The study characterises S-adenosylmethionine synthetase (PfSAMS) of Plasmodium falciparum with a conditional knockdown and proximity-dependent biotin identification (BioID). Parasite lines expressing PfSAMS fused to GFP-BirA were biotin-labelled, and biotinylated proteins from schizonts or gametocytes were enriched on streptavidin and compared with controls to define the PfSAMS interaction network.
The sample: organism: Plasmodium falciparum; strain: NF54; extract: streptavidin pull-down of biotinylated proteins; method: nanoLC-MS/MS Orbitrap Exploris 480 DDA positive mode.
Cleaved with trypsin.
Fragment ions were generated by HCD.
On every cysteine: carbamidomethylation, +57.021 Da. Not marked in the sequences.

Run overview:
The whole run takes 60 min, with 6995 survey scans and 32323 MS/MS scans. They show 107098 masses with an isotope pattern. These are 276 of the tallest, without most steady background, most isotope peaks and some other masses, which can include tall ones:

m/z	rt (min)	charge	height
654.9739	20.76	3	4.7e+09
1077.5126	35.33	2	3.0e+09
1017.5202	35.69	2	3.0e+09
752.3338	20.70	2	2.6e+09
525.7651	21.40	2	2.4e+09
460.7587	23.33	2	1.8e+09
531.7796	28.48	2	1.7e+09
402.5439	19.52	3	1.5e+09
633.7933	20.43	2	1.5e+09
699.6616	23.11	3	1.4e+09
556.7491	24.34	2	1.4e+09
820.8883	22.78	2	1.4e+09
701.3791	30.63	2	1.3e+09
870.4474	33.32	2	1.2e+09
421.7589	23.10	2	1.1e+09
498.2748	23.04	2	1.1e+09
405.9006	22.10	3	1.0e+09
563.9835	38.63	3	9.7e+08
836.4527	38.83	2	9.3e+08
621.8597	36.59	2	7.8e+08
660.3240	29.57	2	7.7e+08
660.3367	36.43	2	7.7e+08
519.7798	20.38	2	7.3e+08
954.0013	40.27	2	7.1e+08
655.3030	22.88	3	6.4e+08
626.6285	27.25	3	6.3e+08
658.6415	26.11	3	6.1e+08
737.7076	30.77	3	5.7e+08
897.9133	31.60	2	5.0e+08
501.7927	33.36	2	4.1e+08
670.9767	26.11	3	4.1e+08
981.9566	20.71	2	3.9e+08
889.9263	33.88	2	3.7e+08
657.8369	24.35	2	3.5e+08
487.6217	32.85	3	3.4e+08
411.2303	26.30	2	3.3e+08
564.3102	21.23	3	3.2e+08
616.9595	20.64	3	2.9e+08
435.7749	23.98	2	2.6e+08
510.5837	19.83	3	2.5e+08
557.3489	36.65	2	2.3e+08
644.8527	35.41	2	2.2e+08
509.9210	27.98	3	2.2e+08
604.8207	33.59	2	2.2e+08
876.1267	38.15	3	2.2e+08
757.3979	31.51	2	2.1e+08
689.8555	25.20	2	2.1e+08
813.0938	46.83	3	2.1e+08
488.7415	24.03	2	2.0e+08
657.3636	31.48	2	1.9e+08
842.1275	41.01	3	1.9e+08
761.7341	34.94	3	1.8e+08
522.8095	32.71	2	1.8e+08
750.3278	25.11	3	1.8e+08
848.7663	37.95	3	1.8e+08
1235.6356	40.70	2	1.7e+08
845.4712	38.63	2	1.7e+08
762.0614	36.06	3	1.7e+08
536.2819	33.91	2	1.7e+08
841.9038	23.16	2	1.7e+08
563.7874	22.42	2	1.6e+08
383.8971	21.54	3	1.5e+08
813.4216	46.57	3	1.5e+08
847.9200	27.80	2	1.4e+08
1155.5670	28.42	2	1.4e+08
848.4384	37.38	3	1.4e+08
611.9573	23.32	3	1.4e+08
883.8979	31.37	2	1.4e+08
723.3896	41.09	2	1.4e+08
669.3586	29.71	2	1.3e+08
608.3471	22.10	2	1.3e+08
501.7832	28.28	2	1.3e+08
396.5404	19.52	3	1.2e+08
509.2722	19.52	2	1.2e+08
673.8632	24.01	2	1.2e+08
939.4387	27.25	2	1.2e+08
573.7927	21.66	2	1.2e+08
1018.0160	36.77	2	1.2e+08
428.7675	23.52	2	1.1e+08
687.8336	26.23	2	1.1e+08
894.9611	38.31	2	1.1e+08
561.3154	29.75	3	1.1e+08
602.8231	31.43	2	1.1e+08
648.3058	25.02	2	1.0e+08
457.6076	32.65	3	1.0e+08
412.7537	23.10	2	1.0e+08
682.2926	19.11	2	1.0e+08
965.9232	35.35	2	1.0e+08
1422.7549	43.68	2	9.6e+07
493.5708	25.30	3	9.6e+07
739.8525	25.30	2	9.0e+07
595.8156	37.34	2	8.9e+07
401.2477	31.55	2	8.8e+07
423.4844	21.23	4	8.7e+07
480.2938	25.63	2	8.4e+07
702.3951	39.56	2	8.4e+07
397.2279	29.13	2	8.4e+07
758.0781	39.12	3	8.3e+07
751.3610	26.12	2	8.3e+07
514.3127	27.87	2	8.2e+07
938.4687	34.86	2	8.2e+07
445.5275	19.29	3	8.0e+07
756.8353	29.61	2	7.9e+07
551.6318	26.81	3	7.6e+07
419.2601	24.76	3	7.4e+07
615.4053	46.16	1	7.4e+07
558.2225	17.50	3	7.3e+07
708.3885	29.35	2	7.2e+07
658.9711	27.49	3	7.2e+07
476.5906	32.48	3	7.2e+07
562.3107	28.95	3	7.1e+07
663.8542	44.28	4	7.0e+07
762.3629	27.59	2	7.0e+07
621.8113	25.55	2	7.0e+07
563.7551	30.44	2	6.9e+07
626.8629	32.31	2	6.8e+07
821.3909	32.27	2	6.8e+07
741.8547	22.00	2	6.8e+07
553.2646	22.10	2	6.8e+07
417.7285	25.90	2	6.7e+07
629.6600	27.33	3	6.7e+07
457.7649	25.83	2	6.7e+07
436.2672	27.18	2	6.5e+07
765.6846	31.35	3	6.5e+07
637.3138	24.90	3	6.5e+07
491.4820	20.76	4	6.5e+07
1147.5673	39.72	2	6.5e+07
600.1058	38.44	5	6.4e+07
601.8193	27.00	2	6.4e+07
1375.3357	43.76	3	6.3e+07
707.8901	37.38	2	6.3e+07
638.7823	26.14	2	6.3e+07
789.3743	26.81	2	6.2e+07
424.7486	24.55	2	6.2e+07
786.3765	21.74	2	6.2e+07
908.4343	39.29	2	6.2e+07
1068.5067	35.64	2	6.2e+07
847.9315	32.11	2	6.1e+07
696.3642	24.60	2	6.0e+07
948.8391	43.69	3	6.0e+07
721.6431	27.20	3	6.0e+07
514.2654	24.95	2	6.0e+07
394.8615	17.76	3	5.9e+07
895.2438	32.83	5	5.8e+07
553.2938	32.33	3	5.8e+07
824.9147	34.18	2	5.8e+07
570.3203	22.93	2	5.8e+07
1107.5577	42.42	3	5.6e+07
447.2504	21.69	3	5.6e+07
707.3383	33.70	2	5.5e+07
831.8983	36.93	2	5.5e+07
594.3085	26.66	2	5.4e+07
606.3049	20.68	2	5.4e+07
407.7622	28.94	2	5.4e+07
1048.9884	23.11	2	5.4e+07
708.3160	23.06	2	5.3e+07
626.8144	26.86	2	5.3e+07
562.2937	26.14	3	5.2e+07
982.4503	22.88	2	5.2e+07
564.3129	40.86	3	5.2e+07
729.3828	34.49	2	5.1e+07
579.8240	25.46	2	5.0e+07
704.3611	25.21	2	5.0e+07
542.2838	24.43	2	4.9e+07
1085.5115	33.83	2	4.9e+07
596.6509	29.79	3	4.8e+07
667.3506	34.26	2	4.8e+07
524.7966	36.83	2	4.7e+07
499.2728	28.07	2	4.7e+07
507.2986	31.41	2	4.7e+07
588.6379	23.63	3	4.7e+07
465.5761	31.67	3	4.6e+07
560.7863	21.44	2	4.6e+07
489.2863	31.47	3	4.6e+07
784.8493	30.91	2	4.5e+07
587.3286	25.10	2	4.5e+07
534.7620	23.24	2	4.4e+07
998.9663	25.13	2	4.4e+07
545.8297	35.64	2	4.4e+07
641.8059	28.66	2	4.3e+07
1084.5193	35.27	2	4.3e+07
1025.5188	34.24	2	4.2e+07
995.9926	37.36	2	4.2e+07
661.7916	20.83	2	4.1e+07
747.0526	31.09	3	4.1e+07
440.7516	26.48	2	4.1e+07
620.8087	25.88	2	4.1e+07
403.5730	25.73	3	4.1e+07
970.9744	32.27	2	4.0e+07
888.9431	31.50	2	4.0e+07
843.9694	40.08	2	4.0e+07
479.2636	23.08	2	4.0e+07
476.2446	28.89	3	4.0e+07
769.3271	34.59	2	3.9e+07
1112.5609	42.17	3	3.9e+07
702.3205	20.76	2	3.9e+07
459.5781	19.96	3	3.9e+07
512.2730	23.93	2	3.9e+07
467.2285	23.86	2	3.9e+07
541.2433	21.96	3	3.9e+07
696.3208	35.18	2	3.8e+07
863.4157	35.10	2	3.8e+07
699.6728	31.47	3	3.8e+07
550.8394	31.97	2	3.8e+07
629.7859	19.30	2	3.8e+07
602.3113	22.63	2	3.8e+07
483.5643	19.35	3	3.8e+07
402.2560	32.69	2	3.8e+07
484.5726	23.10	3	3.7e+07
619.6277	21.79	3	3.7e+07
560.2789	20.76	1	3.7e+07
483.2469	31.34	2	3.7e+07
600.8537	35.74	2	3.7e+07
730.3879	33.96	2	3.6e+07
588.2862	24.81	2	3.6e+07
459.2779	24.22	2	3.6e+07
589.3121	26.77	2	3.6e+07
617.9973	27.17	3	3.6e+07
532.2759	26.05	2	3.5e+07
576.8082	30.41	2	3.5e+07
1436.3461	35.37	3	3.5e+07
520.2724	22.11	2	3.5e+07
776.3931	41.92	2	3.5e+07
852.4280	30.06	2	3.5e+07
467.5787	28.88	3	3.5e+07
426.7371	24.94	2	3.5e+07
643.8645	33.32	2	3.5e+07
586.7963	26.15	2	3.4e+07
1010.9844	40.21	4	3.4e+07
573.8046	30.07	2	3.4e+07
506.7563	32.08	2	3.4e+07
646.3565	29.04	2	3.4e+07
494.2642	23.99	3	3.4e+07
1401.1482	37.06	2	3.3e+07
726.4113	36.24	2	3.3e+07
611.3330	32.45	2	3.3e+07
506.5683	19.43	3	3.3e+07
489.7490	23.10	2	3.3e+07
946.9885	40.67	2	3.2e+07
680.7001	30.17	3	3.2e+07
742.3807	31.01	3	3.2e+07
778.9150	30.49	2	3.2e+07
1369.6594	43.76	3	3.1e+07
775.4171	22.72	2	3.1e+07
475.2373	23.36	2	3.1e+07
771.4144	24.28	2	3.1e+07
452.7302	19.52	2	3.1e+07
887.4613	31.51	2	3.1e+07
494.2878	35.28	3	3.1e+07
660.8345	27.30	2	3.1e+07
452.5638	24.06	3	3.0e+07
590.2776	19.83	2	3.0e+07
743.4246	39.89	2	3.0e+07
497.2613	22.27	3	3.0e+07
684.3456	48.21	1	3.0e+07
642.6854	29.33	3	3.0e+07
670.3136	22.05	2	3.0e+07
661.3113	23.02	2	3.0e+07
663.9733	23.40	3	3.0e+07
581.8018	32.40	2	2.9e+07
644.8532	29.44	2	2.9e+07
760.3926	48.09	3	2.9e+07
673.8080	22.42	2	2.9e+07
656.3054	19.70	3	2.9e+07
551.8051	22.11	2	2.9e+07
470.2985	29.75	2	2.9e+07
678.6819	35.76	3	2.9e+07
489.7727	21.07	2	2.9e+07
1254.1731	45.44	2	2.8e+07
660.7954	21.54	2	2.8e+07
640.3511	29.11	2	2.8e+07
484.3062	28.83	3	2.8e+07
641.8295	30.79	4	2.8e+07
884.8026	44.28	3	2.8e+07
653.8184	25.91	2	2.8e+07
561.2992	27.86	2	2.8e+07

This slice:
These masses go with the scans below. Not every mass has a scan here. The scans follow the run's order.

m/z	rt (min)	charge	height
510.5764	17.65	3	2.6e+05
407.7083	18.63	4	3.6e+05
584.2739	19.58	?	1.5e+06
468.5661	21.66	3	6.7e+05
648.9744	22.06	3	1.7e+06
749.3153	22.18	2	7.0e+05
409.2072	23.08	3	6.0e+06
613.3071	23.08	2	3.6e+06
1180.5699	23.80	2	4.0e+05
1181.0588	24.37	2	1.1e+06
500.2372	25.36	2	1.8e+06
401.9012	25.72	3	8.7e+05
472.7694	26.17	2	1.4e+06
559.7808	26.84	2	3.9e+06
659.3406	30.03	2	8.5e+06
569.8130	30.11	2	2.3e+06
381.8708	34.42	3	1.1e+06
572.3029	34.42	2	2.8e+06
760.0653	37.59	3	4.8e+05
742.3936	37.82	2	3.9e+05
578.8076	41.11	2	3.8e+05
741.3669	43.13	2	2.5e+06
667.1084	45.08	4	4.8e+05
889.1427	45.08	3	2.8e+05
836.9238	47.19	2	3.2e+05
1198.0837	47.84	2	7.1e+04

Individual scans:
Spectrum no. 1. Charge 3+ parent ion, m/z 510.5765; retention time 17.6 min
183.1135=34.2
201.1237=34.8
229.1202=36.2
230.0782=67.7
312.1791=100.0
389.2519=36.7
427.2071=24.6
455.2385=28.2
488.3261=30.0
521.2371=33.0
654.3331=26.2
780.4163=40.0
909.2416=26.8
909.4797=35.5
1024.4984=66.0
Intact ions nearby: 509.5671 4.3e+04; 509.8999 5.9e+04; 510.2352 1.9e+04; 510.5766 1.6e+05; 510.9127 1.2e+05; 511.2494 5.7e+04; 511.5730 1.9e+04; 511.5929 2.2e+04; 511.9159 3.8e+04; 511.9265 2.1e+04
Potential peptides:
  IDNYDEEYVNKK (0.99)
Peak assignments:
  230.0782 internal DN
  1024.4984 y8
  780.4163 y6
  389.2519 y3
  229.1202 b2
  909.4797 y7
  201.1237 a2
  488.3261 y4
  455.2385 y7^2+

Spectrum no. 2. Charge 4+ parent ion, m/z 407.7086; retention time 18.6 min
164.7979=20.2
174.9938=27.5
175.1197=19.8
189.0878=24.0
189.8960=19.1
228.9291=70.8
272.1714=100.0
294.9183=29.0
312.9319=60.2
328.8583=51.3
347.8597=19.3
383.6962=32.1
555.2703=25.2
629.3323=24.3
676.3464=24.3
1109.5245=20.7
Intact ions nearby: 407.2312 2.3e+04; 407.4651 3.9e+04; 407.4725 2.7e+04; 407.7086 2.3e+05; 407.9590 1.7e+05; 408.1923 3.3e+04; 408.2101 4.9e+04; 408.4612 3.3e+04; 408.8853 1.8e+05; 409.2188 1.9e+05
Potential peptides:
  LYNKDDIHEVEPR (0.99)
Peak assignments:
  272.1714 y2
  383.6962 y6^2+
  555.2703 y9^2+
  629.3323 y5
  676.3464 y11^2+
  1109.5245 y9
  175.1197 y1

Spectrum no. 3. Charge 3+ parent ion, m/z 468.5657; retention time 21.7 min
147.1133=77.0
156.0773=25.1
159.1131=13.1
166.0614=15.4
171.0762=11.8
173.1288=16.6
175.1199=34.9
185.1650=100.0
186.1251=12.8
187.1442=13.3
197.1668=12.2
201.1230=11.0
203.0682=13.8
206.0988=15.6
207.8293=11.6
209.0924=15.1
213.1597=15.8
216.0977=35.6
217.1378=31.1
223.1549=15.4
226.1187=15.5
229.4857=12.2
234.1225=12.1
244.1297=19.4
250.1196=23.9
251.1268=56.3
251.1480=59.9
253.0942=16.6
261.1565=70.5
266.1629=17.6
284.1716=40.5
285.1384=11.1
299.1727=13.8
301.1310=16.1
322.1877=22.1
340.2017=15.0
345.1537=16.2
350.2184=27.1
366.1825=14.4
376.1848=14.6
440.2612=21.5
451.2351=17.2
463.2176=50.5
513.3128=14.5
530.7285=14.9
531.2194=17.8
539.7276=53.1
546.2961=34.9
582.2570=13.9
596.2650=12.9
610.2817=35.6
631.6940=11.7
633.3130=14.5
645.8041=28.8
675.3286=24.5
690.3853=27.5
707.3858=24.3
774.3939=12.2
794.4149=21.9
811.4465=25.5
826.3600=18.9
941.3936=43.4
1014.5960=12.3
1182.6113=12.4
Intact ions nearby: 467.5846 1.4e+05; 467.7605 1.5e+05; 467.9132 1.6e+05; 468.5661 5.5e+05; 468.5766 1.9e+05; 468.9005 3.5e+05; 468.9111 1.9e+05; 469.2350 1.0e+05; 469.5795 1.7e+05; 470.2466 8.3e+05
Potential peptides:
  IVLHN[+0.9840]SEFSDNK (0.99)
Peak assignments:
  185.1650 a2
  147.1133 y1
  261.1565 y2
  539.7276 y9^2+
  463.2176 y4
  941.3936 y8
  610.2817 y5
  645.8041 y11^2+
  350.2184 internal VLH
  794.4149 b7
  244.1297 y2-NH3
  826.3600 y7
  531.2194 y9-NH3^2+
  213.1597 b2
  530.7285 y9-H2O^2+
  376.1848 y3
  596.2650 y10^2+

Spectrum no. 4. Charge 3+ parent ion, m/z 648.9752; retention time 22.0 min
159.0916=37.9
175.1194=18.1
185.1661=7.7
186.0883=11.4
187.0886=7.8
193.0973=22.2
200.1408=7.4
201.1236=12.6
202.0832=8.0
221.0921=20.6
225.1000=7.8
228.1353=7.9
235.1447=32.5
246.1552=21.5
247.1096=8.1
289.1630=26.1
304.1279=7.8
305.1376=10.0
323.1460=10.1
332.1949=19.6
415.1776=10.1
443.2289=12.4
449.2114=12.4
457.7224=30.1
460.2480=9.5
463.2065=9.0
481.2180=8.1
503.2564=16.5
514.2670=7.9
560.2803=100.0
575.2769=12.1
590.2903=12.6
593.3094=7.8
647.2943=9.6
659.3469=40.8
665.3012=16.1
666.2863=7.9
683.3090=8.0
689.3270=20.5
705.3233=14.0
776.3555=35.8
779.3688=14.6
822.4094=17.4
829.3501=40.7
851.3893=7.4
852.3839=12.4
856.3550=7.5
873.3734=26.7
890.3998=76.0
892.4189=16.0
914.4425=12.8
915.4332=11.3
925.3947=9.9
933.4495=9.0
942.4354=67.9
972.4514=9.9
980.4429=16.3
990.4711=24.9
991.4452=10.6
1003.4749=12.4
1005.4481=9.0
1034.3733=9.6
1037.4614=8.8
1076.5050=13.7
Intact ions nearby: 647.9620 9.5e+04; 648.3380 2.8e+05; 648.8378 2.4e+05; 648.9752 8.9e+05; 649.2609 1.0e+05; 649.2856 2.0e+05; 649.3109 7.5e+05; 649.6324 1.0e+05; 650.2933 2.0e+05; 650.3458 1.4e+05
Potential peptides:
  YGEIHDNLLNSNDQGQK (0.99)
Peak assignments:
  890.3998 y8
  942.4354 b8
  829.3501 b7
  776.3555 y7
  873.3734 y8-NH3
  193.0973 a2
  221.0921 b2
  689.3270 y6
  332.1949 y3
  914.4425 a8
  1003.4749 y9
  443.2289 y4-NH3
  575.2769 y5
  415.1776 b7^2+
  925.3947 b8-NH3
  460.2480 y4
  463.2065 b8-NH3^2+

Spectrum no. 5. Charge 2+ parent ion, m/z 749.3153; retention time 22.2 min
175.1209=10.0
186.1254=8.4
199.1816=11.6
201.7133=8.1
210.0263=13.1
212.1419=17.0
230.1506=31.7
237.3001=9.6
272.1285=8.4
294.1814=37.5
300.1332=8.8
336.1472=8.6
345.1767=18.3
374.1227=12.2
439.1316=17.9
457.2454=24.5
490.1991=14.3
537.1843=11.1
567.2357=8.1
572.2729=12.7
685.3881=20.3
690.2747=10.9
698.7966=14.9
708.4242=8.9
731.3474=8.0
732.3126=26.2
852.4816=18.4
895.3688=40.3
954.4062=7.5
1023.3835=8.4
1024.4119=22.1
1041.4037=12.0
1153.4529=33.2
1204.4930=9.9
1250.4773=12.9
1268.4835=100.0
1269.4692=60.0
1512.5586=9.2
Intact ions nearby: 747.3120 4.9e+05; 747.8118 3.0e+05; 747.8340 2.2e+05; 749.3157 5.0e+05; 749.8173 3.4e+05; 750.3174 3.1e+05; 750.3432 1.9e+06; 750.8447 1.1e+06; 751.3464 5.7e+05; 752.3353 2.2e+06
Potential peptides:
  TKDEEYCDYFK (0.99)
Peak assignments:
  1268.4835 y9
  895.3688 y6
  294.1814 y2
  1153.4529 y8
  230.1506 b2
  732.3126 y5
  457.2454 y3
  1024.4119 y7
  345.1767 b3
  439.1316 internal YCD
  212.1419 b2-H2O
  698.7966 y10^2+
  1250.4773 y9-H2O
  572.2729 y4
  374.1227 internal DEE
  537.1843 internal DEEY
  690.2747 y10-NH3^2+
  1023.3835 b8-H2O

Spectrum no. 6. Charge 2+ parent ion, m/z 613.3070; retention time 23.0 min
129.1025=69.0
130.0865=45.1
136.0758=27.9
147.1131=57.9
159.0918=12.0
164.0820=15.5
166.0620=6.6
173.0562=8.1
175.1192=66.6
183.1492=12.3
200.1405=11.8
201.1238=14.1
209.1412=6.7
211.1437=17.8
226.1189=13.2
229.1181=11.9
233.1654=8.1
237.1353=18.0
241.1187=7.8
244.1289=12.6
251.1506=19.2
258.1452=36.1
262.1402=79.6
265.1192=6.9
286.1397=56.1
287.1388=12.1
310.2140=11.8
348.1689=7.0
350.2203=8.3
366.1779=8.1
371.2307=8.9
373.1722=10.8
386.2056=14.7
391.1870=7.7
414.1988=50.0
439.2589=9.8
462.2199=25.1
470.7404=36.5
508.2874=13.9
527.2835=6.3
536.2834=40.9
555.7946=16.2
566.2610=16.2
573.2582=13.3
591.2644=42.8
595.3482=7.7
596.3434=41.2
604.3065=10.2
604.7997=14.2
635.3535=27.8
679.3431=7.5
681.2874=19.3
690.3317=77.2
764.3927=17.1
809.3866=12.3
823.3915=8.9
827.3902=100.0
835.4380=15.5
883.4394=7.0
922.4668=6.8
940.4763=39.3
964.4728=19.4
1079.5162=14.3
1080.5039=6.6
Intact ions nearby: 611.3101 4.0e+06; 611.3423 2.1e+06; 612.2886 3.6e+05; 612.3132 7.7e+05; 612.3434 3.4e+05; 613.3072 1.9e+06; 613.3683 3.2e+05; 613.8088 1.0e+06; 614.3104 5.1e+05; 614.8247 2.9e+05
Potential peptides:
  N[+0.9840]GILHVEAEDK (0.99)
Peak assignments:
  827.3902 y7
  262.1402 y2
  690.3317 y6
  129.1025 y1-H2O
  147.1131 y1
  286.1397 b3
  414.1988 y7^2+
  130.0865 y1-NH3
  591.2644 y5
  536.2834 b5
  940.4763 y8
  470.7404 y8^2+
  258.1452 a3
  635.3535 b6
  462.2199 y4
  964.4728 b9
  251.1506 internal LH
  237.1353 internal HV
  764.3927 b7
  555.7946 y10^2+
  835.4380 b8
  604.7997 prec-NH3^2+
  201.1238 internal VE-CO
  508.2874 a5
  573.2582 y5-H2O
  244.1289 y2-H2O
  809.3866 y7-H2O
  229.1181 internal VE
  373.1722 y3-H2O
  604.3065 prec-H2O^2+
  350.2203 internal LHV
  366.1779 internal HVE
  173.0562 b2
  391.1870 y3
  348.1689 internal HVE-H2O
  922.4668 y8-H2O
  209.1412 internal HV-CO
  527.2835 y9^2+

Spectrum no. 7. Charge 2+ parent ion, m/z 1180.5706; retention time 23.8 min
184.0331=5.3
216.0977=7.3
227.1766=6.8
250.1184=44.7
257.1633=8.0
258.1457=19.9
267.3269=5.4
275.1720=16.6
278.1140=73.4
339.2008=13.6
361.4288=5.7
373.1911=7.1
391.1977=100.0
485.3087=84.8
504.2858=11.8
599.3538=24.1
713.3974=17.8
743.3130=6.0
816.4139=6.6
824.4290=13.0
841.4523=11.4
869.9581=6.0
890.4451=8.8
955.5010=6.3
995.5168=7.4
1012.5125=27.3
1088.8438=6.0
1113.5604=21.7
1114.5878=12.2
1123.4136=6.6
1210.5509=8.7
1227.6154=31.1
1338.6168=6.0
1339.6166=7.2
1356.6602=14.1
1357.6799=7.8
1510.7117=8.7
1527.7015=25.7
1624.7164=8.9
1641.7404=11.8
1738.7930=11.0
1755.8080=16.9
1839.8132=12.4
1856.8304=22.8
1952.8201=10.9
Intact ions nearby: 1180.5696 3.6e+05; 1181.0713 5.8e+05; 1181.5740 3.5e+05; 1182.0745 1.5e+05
Potential peptides:
  NYLLTNNGNENTGNQNNPIQK (0.99)
Peak assignments:
  391.1977 b3
  485.3087 y4
  278.1140 b2
  250.1184 a2
  1227.6154 y11
  1012.5125 y9
  1527.7015 y14
  599.3538 y5
  1856.8304 y17
  1113.5604 y10
  258.1457 y2-NH3
  713.3974 y6
  1755.8080 y16
  275.1720 y2
  1356.6602 y12
  339.2008 internal PIQ
  824.4290 y7-NH3
  1839.8132 y17-NH3
  504.2858 b4
  1641.7404 y15
  841.4523 y7
  1738.7930 y16-NH3
  1624.7164 y15-NH3
  890.4451 b8
  1510.7117 y14-NH3
  257.1633 y2-H2O
  216.0977 internal TN
  1339.6166 y12-NH3
  373.1911 b3-H2O
  227.1766 internal LL
  955.5010 y8
  1338.6168 y12-H2O

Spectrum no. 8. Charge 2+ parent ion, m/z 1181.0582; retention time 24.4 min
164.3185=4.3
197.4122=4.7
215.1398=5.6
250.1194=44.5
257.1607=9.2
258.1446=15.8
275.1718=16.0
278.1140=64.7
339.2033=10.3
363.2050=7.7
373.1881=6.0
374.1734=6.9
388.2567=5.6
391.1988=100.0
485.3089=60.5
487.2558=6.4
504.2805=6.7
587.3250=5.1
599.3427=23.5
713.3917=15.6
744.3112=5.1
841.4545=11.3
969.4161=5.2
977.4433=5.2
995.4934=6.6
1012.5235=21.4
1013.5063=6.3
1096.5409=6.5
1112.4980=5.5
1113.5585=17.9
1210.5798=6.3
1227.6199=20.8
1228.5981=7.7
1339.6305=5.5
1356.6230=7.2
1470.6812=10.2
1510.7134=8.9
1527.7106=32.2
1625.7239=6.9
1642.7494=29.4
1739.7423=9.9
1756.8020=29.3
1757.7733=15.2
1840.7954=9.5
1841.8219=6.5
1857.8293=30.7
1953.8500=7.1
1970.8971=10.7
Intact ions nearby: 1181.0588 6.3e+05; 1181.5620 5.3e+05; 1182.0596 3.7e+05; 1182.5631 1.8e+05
Against scan 7, this peptide measures about 0.98 Da heavier. The peaks in common include scan 7's y4, y5, y6, y7, y9, y10, y11 and y14. Shifted by that mass: that scan's y15 to 1642.7494, y16 to 1756.8020, y17 to 1857.8293.
Potential peptides:
  NYLLTNN[+0.9840]GNENTGNQNNPIQK (0.98)
Peak assignments:
  391.1988 b3
  278.1140 b2
  485.3089 y4
  250.1194 a2
  1527.7106 y14
  1857.8293 y17
  1642.7494 y15
  1756.8020 y16
  599.3427 y5
  1012.5235 y9
  1227.6199 y11
  1113.5585 y10
  275.1718 y2
  258.1446 y2-NH3
  713.3917 y6
  841.4545 y7
  1970.8971 y18
  339.2033 internal PIQ
  1470.6812 y13
  1739.7423 y16-NH3
  1840.7954 y17-NH3
  257.1607 y2-H2O
  1510.7134 y14-NH3
  363.2050 a3
  1625.7239 y15-NH3
  374.1734 b3-NH3
  504.2805 b4
  995.4934 y9-NH3
  1096.5409 y10-NH3
  487.2558 b4-NH3
  1210.5798 y11-NH3
  373.1881 b3-H2O
  388.2567 y3
  215.1398 internal LT
  1339.6305 y12-NH3
  977.4433 y18-NH3^2+
  587.3250 b5-H2O

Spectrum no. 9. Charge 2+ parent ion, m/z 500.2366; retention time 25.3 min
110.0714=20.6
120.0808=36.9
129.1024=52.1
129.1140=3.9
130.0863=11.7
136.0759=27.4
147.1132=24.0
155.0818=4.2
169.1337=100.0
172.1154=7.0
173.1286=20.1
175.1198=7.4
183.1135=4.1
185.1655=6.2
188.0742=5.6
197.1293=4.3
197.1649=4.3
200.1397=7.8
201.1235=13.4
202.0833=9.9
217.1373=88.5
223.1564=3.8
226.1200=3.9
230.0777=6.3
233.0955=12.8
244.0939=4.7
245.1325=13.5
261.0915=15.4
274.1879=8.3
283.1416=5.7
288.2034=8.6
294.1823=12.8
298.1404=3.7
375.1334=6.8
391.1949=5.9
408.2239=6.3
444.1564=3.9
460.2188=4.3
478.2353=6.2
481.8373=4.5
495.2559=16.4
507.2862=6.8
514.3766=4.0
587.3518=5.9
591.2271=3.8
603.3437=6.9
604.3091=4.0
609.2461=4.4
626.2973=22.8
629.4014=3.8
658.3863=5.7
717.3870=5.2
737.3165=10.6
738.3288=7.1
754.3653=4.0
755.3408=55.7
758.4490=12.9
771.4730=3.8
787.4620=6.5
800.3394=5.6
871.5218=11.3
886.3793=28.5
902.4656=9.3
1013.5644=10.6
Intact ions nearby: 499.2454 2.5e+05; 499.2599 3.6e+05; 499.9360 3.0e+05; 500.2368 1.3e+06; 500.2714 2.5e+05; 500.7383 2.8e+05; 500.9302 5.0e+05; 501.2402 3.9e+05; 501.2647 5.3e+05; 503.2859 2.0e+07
Potential peptides:
  LMEMSNFK (0.99)
Peak assignments:
  217.1373 a2
  755.3408 y6
  129.1024 y1-H2O
  120.0808 imm F
  886.3793 y7
  147.1132 y1
  626.2973 y5
  495.2559 y4
  245.1325 b2
  294.1823 y2
  130.0863 y1-NH3
  408.2239 y3
  478.2353 y4-NH3
  391.1949 y3-NH3

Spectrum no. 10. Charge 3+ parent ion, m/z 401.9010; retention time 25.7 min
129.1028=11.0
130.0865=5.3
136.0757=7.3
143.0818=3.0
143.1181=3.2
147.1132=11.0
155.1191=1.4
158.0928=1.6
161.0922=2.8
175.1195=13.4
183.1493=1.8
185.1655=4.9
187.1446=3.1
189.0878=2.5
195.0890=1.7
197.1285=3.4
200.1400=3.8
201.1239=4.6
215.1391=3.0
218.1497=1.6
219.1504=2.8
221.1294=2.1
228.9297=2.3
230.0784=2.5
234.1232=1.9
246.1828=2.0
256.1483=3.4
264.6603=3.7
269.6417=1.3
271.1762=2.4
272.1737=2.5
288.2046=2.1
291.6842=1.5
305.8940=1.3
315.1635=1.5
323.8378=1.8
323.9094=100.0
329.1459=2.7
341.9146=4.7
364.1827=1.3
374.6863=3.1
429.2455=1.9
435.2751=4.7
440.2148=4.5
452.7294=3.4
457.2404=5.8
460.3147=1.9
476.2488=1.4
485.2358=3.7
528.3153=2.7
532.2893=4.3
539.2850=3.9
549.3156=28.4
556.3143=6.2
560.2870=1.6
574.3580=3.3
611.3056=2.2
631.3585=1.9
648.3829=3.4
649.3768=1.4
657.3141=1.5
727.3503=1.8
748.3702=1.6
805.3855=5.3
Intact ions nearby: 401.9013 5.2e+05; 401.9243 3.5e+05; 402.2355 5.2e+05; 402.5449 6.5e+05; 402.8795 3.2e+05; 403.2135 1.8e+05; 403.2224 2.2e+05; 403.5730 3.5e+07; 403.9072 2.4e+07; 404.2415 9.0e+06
Potential peptides:
  VKDNVVNFIR (0.99)
Peak assignments:
  549.3156 y4
  175.1195 y1
  556.3143 b5
  457.2404 b4
  435.2751 y3
  440.2148 b4-NH3
  532.2893 y4-NH3
  539.2850 b5-NH3
  648.3829 y5
  528.3153 a5
  329.1459 internal DNV
  271.1762 y2-NH3
  288.2046 y2
  631.3585 y5-NH3
  429.2455 a4
  158.0928 y1-NH3

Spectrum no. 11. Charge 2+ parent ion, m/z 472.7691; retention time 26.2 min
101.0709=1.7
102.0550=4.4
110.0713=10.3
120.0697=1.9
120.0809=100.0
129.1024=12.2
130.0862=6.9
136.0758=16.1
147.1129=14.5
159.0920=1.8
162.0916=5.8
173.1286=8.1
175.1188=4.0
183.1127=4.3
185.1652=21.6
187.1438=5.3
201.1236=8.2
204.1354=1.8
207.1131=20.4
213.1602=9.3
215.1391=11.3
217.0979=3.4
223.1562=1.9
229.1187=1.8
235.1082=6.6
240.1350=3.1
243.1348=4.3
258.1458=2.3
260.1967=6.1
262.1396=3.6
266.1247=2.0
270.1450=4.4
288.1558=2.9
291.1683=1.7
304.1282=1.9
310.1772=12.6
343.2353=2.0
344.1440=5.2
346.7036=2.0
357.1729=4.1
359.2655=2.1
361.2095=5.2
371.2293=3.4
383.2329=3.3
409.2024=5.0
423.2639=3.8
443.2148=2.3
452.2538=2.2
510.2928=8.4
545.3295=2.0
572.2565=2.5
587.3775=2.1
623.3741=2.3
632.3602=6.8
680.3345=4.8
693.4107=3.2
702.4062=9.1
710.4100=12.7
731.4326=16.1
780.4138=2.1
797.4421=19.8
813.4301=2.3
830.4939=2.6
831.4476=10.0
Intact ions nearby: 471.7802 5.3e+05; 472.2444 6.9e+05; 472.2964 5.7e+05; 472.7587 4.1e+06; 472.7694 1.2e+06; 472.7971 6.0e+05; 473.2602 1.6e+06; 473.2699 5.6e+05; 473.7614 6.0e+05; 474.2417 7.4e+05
Potential peptides:
  IEDIDVIK (0.90)
Peak assignments:
  147.1129 y1
  129.1024 y1-H2O
  215.1391 a2
  831.4476 y7
  702.4062 y6
  130.0862 y1-NH3
  260.1967 y2
  102.0550 imm E
  243.1348 b2
  813.4301 y7-H2O
  359.2655 y3
  587.3775 y5
  780.4138 b7-H2O

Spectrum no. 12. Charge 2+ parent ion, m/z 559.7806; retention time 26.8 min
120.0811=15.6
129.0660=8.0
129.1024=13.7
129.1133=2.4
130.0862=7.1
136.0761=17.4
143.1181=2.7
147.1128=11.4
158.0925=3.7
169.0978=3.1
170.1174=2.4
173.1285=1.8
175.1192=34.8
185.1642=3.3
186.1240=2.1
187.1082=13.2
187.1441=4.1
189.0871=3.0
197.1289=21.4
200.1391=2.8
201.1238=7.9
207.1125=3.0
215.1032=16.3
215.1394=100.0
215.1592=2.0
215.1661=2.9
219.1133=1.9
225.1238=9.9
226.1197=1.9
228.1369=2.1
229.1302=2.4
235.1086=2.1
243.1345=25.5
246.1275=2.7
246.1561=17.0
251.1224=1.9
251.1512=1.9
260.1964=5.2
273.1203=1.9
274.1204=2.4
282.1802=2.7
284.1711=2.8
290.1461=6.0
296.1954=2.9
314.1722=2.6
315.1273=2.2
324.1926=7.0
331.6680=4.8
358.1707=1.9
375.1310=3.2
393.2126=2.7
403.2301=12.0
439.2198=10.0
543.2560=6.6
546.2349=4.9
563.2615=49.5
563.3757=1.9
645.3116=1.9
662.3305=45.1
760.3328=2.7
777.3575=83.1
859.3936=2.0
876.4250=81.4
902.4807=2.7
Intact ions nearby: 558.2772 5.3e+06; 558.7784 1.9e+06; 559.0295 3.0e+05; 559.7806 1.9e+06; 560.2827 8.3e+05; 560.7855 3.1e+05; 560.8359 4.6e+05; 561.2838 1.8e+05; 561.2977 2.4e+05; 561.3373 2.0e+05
Potential peptides:
  EIVDVCLDR (0.99)
Peak assignments:
  215.1394 a2
  777.3575 y6
  876.4250 y7
  563.2615 y4
  662.3305 y5
  175.1192 y1
  243.1345 b2
  215.1032 internal VD
  187.1082 internal VD-CO
  403.2301 y3
  439.2198 b4-H2O
  225.1238 b2-H2O
  324.1926 b3-H2O
  290.1461 y2
  546.2349 y4-NH3
  331.6680 y5^2+
  158.0925 y1-NH3
  375.1310 internal DVC
  760.3328 y6-NH3
  246.1275 internal CL-CO
  314.1722 internal VDV
  129.1133 imm R
  274.1204 internal CL
  859.3936 y7-NH3
  273.1203 y2-NH3

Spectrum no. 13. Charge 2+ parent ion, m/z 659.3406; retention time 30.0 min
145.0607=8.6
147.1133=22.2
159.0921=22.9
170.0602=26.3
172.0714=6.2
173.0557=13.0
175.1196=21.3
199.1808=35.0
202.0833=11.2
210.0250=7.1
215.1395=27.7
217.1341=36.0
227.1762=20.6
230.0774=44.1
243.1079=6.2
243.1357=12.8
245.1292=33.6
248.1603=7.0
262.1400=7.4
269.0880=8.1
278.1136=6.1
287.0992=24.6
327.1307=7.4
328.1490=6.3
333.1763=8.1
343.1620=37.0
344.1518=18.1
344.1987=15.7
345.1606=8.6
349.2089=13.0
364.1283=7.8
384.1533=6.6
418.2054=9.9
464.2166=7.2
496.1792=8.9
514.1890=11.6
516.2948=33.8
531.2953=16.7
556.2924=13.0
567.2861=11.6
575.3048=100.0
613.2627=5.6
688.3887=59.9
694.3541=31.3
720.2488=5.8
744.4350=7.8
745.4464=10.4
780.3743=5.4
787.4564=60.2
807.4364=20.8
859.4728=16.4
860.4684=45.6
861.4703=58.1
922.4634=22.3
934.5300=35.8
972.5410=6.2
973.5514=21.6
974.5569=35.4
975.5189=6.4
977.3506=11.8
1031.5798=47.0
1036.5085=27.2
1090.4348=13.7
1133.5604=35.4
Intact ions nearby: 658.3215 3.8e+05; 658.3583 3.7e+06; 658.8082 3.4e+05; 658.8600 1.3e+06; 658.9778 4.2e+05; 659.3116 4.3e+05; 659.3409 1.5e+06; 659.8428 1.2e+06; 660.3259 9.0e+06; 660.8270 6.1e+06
Potential peptides:
  DGNPFVLPETTK (0.99)
Peak assignments:
  575.3048 y5
  787.4564 y7
  688.3887 y6
  1031.5798 y9
  934.5300 y8
  516.2948 y9^2+
  287.0992 b3
  147.1133 y1
  344.1987 internal PFV
  349.2089 y3
  173.0557 b2
  514.1890 b5-NH3
  145.0607 a2
  269.0880 b3-H2O
  248.1603 y2
  384.1533 b4
  328.1490 internal PET
  613.2627 b6-NH3
Likely interfering peptide: WPNDLYLQDR (2+, m/z 660.32): y1 175.1196, y3 418.2054, y5 694.3541, y6 807.4364, y7 922.4634, y8 1036.5085, y9 1133.5604

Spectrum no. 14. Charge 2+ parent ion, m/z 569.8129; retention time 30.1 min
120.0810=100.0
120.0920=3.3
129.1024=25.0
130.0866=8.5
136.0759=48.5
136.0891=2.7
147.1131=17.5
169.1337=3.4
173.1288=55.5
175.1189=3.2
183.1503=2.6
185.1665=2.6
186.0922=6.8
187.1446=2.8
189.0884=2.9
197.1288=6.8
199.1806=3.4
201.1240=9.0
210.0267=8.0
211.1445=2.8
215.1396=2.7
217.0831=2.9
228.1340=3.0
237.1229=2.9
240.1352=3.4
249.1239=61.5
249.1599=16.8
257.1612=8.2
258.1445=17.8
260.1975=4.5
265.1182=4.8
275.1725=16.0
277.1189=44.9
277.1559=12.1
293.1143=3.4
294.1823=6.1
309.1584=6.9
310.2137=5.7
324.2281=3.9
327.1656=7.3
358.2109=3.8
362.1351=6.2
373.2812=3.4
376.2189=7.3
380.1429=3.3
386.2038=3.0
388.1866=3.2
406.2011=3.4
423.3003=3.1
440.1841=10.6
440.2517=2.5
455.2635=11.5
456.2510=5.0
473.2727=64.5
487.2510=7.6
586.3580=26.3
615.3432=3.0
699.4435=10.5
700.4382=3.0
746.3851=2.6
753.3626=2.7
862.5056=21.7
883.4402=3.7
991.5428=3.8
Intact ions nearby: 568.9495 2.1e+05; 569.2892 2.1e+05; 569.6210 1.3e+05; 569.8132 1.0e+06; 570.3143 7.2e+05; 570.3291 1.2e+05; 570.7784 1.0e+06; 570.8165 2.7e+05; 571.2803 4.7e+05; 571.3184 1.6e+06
Potential peptides:
  FEYLLPTQK (0.99)
Peak assignments:
  120.0810 imm F
  473.2727 y4
  249.1239 a2
  136.0759 imm Y
  277.1189 b2
  586.3580 y5
  129.1024 y1-H2O
  862.5056 y7
  258.1445 y2-NH3
  147.1131 y1
  249.1599 internal YL-CO
  275.1725 y2
  277.1559 internal YL
  455.2635 y4-H2O
  440.1841 b3
  699.4435 y6
  130.0866 y1-NH3
  257.1612 y2-H2O
  327.1656 internal PTQ
  376.2189 y3
  309.1584 internal PTQ-H2O
  456.2510 y4-NH3
  265.1182 internal EY-CO
  324.2281 internal LLP
  358.2109 y3-H2O
  991.5428 y8
  406.2011 internal EYL
  293.1143 internal EY
  388.1866 internal EYL-H2O
  228.1340 y4-H2O^2+
  211.1445 internal LP
  183.1503 internal LP-CO
  440.2517 internal LPTQ

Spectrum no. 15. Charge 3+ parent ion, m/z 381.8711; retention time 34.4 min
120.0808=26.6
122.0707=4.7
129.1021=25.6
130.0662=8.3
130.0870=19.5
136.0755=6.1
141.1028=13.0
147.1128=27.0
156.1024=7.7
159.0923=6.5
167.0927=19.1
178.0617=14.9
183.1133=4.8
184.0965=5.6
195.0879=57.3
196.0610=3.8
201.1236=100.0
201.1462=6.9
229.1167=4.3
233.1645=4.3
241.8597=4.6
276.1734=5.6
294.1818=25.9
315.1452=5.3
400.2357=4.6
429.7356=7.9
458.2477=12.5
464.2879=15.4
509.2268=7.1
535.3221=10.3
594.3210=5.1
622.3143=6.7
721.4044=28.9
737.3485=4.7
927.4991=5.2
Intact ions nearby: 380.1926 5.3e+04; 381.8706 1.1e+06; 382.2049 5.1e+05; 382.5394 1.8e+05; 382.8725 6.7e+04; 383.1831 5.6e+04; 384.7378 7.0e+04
Potential peptides:
  DLGHWAGLFK (0.99)
Peak assignments:
  201.1236 a2
  195.0879 internal GH
  721.4044 y6
  147.1128 y1
  120.0808 imm F
  294.1818 y2
  129.1021 y1-H2O
  130.0870 y1-NH3
  167.0927 internal GH-CO
  464.2879 y4
  458.2477 y8^2+
  535.3221 y5
  429.7356 y7^2+
  159.0923 imm W
  276.1734 y2-H2O
  315.1452 internal WAG
  229.1167 b2

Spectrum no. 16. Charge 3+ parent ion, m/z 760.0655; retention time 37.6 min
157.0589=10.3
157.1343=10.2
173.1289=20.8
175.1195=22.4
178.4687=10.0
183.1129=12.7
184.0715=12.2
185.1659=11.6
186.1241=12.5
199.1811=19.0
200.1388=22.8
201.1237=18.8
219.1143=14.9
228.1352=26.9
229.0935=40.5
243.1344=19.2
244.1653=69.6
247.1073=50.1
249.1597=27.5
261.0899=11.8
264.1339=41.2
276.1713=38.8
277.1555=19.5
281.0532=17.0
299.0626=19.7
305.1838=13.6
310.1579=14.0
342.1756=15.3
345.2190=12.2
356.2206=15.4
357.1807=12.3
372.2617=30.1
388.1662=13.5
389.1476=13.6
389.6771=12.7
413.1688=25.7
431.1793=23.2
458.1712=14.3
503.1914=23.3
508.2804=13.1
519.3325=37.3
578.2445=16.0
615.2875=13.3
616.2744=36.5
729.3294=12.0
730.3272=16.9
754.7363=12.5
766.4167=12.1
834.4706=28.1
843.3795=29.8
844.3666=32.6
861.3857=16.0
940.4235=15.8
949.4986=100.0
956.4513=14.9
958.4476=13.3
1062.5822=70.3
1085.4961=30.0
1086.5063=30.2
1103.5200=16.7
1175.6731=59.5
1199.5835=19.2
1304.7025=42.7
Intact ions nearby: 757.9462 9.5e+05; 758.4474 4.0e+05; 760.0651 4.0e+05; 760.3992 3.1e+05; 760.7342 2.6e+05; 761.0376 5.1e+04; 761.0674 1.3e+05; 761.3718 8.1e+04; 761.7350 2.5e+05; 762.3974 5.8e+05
Potential peptides:
  QYNNLNNLELIDDSIFKPK (0.99)
Peak assignments:
  949.4986 y8
  1062.5822 y9
  244.1653 y2
  1175.6731 y10
  1304.7025 y11
  264.1339 a2
  229.0935 internal NN
  276.1713 internal FK
  519.3325 y4
  616.2744 b5-NH3
  844.3666 b7-NH3
  1086.5063 b9-NH3
  372.2617 y3
  1085.4961 b9-H2O
  843.3795 b7-H2O
  834.4706 y7
  228.1352 internal NL
  503.1914 b4-NH3
  431.1793 internal IDDS
  200.1388 internal NL-CO
  173.1289 internal SI-CO
  243.1344 internal LE
  1199.5835 b10-NH3
  201.1237 internal SI
  730.3272 b6-NH3
  1103.5200 b9
  861.3857 b7
  356.2206 internal LEL
  342.1756 internal NNL
  956.4513 b8-H2O
  389.1476 b3-NH3
  388.1662 b3-H2O
  615.2875 b5-H2O
  183.1129 internal SI-H2O
  766.4167 y13^2+
  729.3294 b6-H2O

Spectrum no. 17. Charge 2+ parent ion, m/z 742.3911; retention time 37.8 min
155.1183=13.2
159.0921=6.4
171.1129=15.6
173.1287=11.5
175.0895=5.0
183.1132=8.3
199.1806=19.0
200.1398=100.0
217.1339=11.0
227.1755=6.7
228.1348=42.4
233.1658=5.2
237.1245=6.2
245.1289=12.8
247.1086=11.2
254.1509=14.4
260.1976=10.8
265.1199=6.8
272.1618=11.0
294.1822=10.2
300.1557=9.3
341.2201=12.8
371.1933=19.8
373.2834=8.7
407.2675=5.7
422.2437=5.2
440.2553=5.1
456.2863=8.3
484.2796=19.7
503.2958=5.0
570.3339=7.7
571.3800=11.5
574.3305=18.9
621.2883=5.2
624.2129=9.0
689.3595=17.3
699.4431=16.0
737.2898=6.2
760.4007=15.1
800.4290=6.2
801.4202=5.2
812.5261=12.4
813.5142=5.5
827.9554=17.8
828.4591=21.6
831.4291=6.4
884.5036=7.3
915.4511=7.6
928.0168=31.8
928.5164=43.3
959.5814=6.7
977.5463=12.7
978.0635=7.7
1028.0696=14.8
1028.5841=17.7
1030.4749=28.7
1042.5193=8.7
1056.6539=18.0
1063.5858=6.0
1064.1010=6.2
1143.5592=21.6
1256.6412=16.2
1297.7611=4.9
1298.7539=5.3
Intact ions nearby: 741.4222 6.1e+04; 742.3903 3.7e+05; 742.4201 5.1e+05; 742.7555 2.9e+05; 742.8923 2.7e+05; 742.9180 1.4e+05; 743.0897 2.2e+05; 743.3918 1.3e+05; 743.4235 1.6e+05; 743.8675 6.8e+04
Potential peptides:
  NILLN[+0.9840]DTEYLFK (0.99)
Peak assignments:
  200.1398 a2
  228.1348 b2
  1030.4749 y8
  1143.5592 y9
  1256.6412 y10
  341.2201 b3
  294.1822 y2
  570.3339 y4
  915.4511 y7
  800.4290 y6
  407.2675 y3

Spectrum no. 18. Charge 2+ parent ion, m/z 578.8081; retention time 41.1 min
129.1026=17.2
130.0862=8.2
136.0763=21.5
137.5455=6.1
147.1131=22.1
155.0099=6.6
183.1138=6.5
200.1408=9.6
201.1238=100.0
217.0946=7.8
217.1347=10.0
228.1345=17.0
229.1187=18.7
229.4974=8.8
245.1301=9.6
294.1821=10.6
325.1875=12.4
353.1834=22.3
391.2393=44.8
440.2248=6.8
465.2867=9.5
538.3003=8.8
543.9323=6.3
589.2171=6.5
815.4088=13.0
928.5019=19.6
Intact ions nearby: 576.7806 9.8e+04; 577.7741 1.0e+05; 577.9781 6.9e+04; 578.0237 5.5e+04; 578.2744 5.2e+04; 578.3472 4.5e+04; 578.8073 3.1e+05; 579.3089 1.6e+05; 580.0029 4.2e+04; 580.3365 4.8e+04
Potential peptides:
  DILNYFPFK (0.99)
Peak assignments:
  201.1238 a2
  391.2393 y3
  147.1131 y1
  136.0763 imm Y
  928.5019 y7
  229.1187 b2
  129.1026 y1-H2O
  228.1345 internal LN
  815.4088 y6
  294.1821 y2
  217.1347 internal FP-CO
  200.1408 internal LN-CO
  245.1301 internal FP
  538.3003 y4
  130.0862 y1-NH3

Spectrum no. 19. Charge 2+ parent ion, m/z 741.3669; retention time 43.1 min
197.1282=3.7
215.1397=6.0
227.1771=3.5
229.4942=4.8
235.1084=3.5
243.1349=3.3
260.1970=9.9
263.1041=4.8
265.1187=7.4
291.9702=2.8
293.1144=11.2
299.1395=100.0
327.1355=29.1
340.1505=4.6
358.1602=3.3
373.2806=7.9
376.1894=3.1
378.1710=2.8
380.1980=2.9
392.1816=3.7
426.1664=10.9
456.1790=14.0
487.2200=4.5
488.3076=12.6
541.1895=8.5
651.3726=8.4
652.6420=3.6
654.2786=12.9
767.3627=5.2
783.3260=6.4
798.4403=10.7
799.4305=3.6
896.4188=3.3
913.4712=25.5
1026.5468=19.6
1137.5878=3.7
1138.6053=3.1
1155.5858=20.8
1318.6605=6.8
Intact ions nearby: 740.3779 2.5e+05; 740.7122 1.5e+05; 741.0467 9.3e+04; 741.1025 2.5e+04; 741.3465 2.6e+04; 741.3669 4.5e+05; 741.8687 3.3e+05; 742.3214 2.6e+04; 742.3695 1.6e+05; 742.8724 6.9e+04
Potential peptides:
  YYEIDFYDLLK (0.99)
Peak assignments:
  299.1395 a2
  327.1355 b2
  913.4712 y7
  1155.5858 y9
  1026.5468 y8
  456.1790 b3
  488.3076 y4
  293.1144 internal YE
  426.1664 internal DFY
  798.4403 y6
  260.1970 y2
  541.1895 internal DFYD
  651.3726 y5
  373.2806 y3
  265.1187 internal YE-CO
  1318.6605 y10
  215.1397 internal EI-CO
  263.1041 internal DF
  340.1505 internal EID-H2O
  392.1816 internal YDL
  1137.5878 y9-H2O
  235.1084 internal DF-CO
  227.1771 internal LL
  243.1349 internal EI
  358.1602 internal EID
  376.1894 internal IDF

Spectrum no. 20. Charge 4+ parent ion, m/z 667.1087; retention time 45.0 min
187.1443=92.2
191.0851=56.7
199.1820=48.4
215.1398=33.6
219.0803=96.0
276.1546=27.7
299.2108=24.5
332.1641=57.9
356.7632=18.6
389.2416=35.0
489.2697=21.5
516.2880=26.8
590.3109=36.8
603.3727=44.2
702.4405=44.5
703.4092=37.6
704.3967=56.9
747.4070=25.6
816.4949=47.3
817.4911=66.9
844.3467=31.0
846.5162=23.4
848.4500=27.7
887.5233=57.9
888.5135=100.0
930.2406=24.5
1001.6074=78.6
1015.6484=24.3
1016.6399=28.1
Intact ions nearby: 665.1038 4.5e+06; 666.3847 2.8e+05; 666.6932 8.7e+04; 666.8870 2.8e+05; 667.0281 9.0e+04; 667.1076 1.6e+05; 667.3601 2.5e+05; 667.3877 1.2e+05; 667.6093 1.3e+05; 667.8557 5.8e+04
Potential peptides:
  NDNKNEELENISHLVTIVTILEK (0.90)
Peak assignments:
  702.4405 y6
  603.3727 y5
  389.2416 y3
  844.3467 b7
  276.1546 y2
  1015.6484 y9
Likely interfering peptide: SMLLAILTAAAEK (2+, m/z 666.39): b2 219.0803, b3 332.1641, y5 489.2697, b5 516.2880, y9 887.5233

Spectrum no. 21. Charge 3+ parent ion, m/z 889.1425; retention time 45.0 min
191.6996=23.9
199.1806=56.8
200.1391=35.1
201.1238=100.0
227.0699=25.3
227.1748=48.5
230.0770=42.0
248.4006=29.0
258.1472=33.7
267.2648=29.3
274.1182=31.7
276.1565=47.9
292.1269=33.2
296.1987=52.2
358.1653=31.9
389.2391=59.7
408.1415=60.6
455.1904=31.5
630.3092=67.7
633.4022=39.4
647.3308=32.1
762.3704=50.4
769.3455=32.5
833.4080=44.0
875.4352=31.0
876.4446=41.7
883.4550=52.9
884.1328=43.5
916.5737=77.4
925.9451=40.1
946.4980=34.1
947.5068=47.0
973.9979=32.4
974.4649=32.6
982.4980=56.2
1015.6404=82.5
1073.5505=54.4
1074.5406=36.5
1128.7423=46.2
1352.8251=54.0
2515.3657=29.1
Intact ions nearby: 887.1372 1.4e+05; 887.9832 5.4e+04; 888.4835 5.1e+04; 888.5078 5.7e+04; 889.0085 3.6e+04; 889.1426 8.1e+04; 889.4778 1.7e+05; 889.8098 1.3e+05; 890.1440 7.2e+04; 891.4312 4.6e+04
Same neutral mass as scan 20, at another charge and at about the same time. Recurring here: that scan's y2, y3 and y9.
Potential peptides:
  NDNKNEELENISHLVTIVTILEK (0.90)
Peak assignments:
  201.1238 internal IS
  1015.6404 y9
  916.5737 y8
  389.2391 y3
  199.1806 internal IL-CO
  982.4980 b17^2+
  1073.5505 b19-H2O^2+
  1352.8251 y12
  883.4550 prec-NH3^3+
  227.1748 internal IL
  276.1565 y2
  1128.7423 y10
  230.0770 b2
  925.9451 b16^2+
  633.4022 y11^2+
  258.1472 y2-H2O
  769.3455 b13^2+
  455.1904 b4-NH3
  875.4352 b15^2+

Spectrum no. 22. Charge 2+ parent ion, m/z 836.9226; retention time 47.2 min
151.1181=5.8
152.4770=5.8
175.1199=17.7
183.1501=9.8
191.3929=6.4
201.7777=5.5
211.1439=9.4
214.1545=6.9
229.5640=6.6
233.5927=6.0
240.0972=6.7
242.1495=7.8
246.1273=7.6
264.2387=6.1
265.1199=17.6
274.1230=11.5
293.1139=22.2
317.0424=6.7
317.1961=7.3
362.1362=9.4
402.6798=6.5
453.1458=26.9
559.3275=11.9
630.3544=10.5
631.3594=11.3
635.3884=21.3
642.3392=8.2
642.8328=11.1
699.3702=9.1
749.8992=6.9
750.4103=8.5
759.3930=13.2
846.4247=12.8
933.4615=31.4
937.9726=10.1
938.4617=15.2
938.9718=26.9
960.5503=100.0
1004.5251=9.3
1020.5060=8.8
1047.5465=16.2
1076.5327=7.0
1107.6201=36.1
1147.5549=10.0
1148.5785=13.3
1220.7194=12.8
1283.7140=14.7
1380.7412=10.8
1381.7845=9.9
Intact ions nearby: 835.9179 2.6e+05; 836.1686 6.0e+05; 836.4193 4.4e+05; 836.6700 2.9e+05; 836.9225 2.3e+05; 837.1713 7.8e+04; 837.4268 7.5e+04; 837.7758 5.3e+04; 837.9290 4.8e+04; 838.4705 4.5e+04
Potential peptides:
  YECLFPIDLSFLR (0.99)
Peak assignments:
  960.5503 y8
  1107.6201 y9
  453.1458 b3
  293.1139 b2
  635.3884 y5
  175.1199 y1
  265.1199 a2
  1220.7194 y10
  274.1230 internal CL
  1380.7412 y11
  183.1501 internal PI-CO
  211.1439 internal PI
  750.4103 y6
  246.1273 internal CL-CO

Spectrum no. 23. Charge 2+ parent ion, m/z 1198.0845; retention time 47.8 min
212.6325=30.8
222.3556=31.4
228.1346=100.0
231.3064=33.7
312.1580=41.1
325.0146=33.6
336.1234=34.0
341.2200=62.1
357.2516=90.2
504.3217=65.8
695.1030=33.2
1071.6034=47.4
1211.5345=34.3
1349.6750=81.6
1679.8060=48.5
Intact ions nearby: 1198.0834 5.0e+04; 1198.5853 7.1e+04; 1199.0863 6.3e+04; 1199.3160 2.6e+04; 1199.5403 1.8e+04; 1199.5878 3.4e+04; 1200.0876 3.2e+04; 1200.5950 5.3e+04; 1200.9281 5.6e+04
Potential peptides:
  INLSECTDIYDFIGSYFPIK (0.90)
Peak assignments:
  228.1346 b2
  357.2516 y3
  1349.6750 y11
  504.3217 y4
  341.2200 b3
  1071.6034 y9

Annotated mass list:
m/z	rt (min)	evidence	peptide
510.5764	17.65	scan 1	IDNYDEEYVNKK
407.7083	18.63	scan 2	LYNKDDIHEVEPR
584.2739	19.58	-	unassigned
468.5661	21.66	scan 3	IVLHN[+0.9840]SEFSDNK
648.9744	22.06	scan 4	YGEIHDNLLNSNDQGQK
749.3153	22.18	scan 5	TKDEEYCDYFK
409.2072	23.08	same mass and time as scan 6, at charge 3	N[+0.9840]GILHVEAEDK
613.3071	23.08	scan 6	N[+0.9840]GILHVEAEDK
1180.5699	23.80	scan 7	NYLLTNNGNENTGNQNNPIQK
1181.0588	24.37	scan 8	NYLLTNN[+0.9840]GNENTGNQNNPIQK
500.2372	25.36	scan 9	LMEMSNFK
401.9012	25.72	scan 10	VKDNVVNFIR
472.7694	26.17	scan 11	IEDIDVIK
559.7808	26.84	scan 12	EIVDVCLDR
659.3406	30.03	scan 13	DGNPFVLPETTK
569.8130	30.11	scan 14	FEYLLPTQK
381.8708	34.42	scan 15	DLGHWAGLFK
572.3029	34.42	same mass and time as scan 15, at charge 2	DLGHWAGLFK
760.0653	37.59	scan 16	QYNNLNNLELIDDSIFKPK
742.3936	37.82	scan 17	NILLN[+0.9840]DTEYLFK
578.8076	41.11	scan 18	DILNYFPFK
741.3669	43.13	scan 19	YYEIDFYDLLK
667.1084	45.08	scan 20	NDNKNEELENISHLVTIVTILEK
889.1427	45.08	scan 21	NDNKNEELENISHLVTIVTILEK
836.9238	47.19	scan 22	YECLFPIDLSFLR
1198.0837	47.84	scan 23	INLSECTDIYDFIGSYFPIK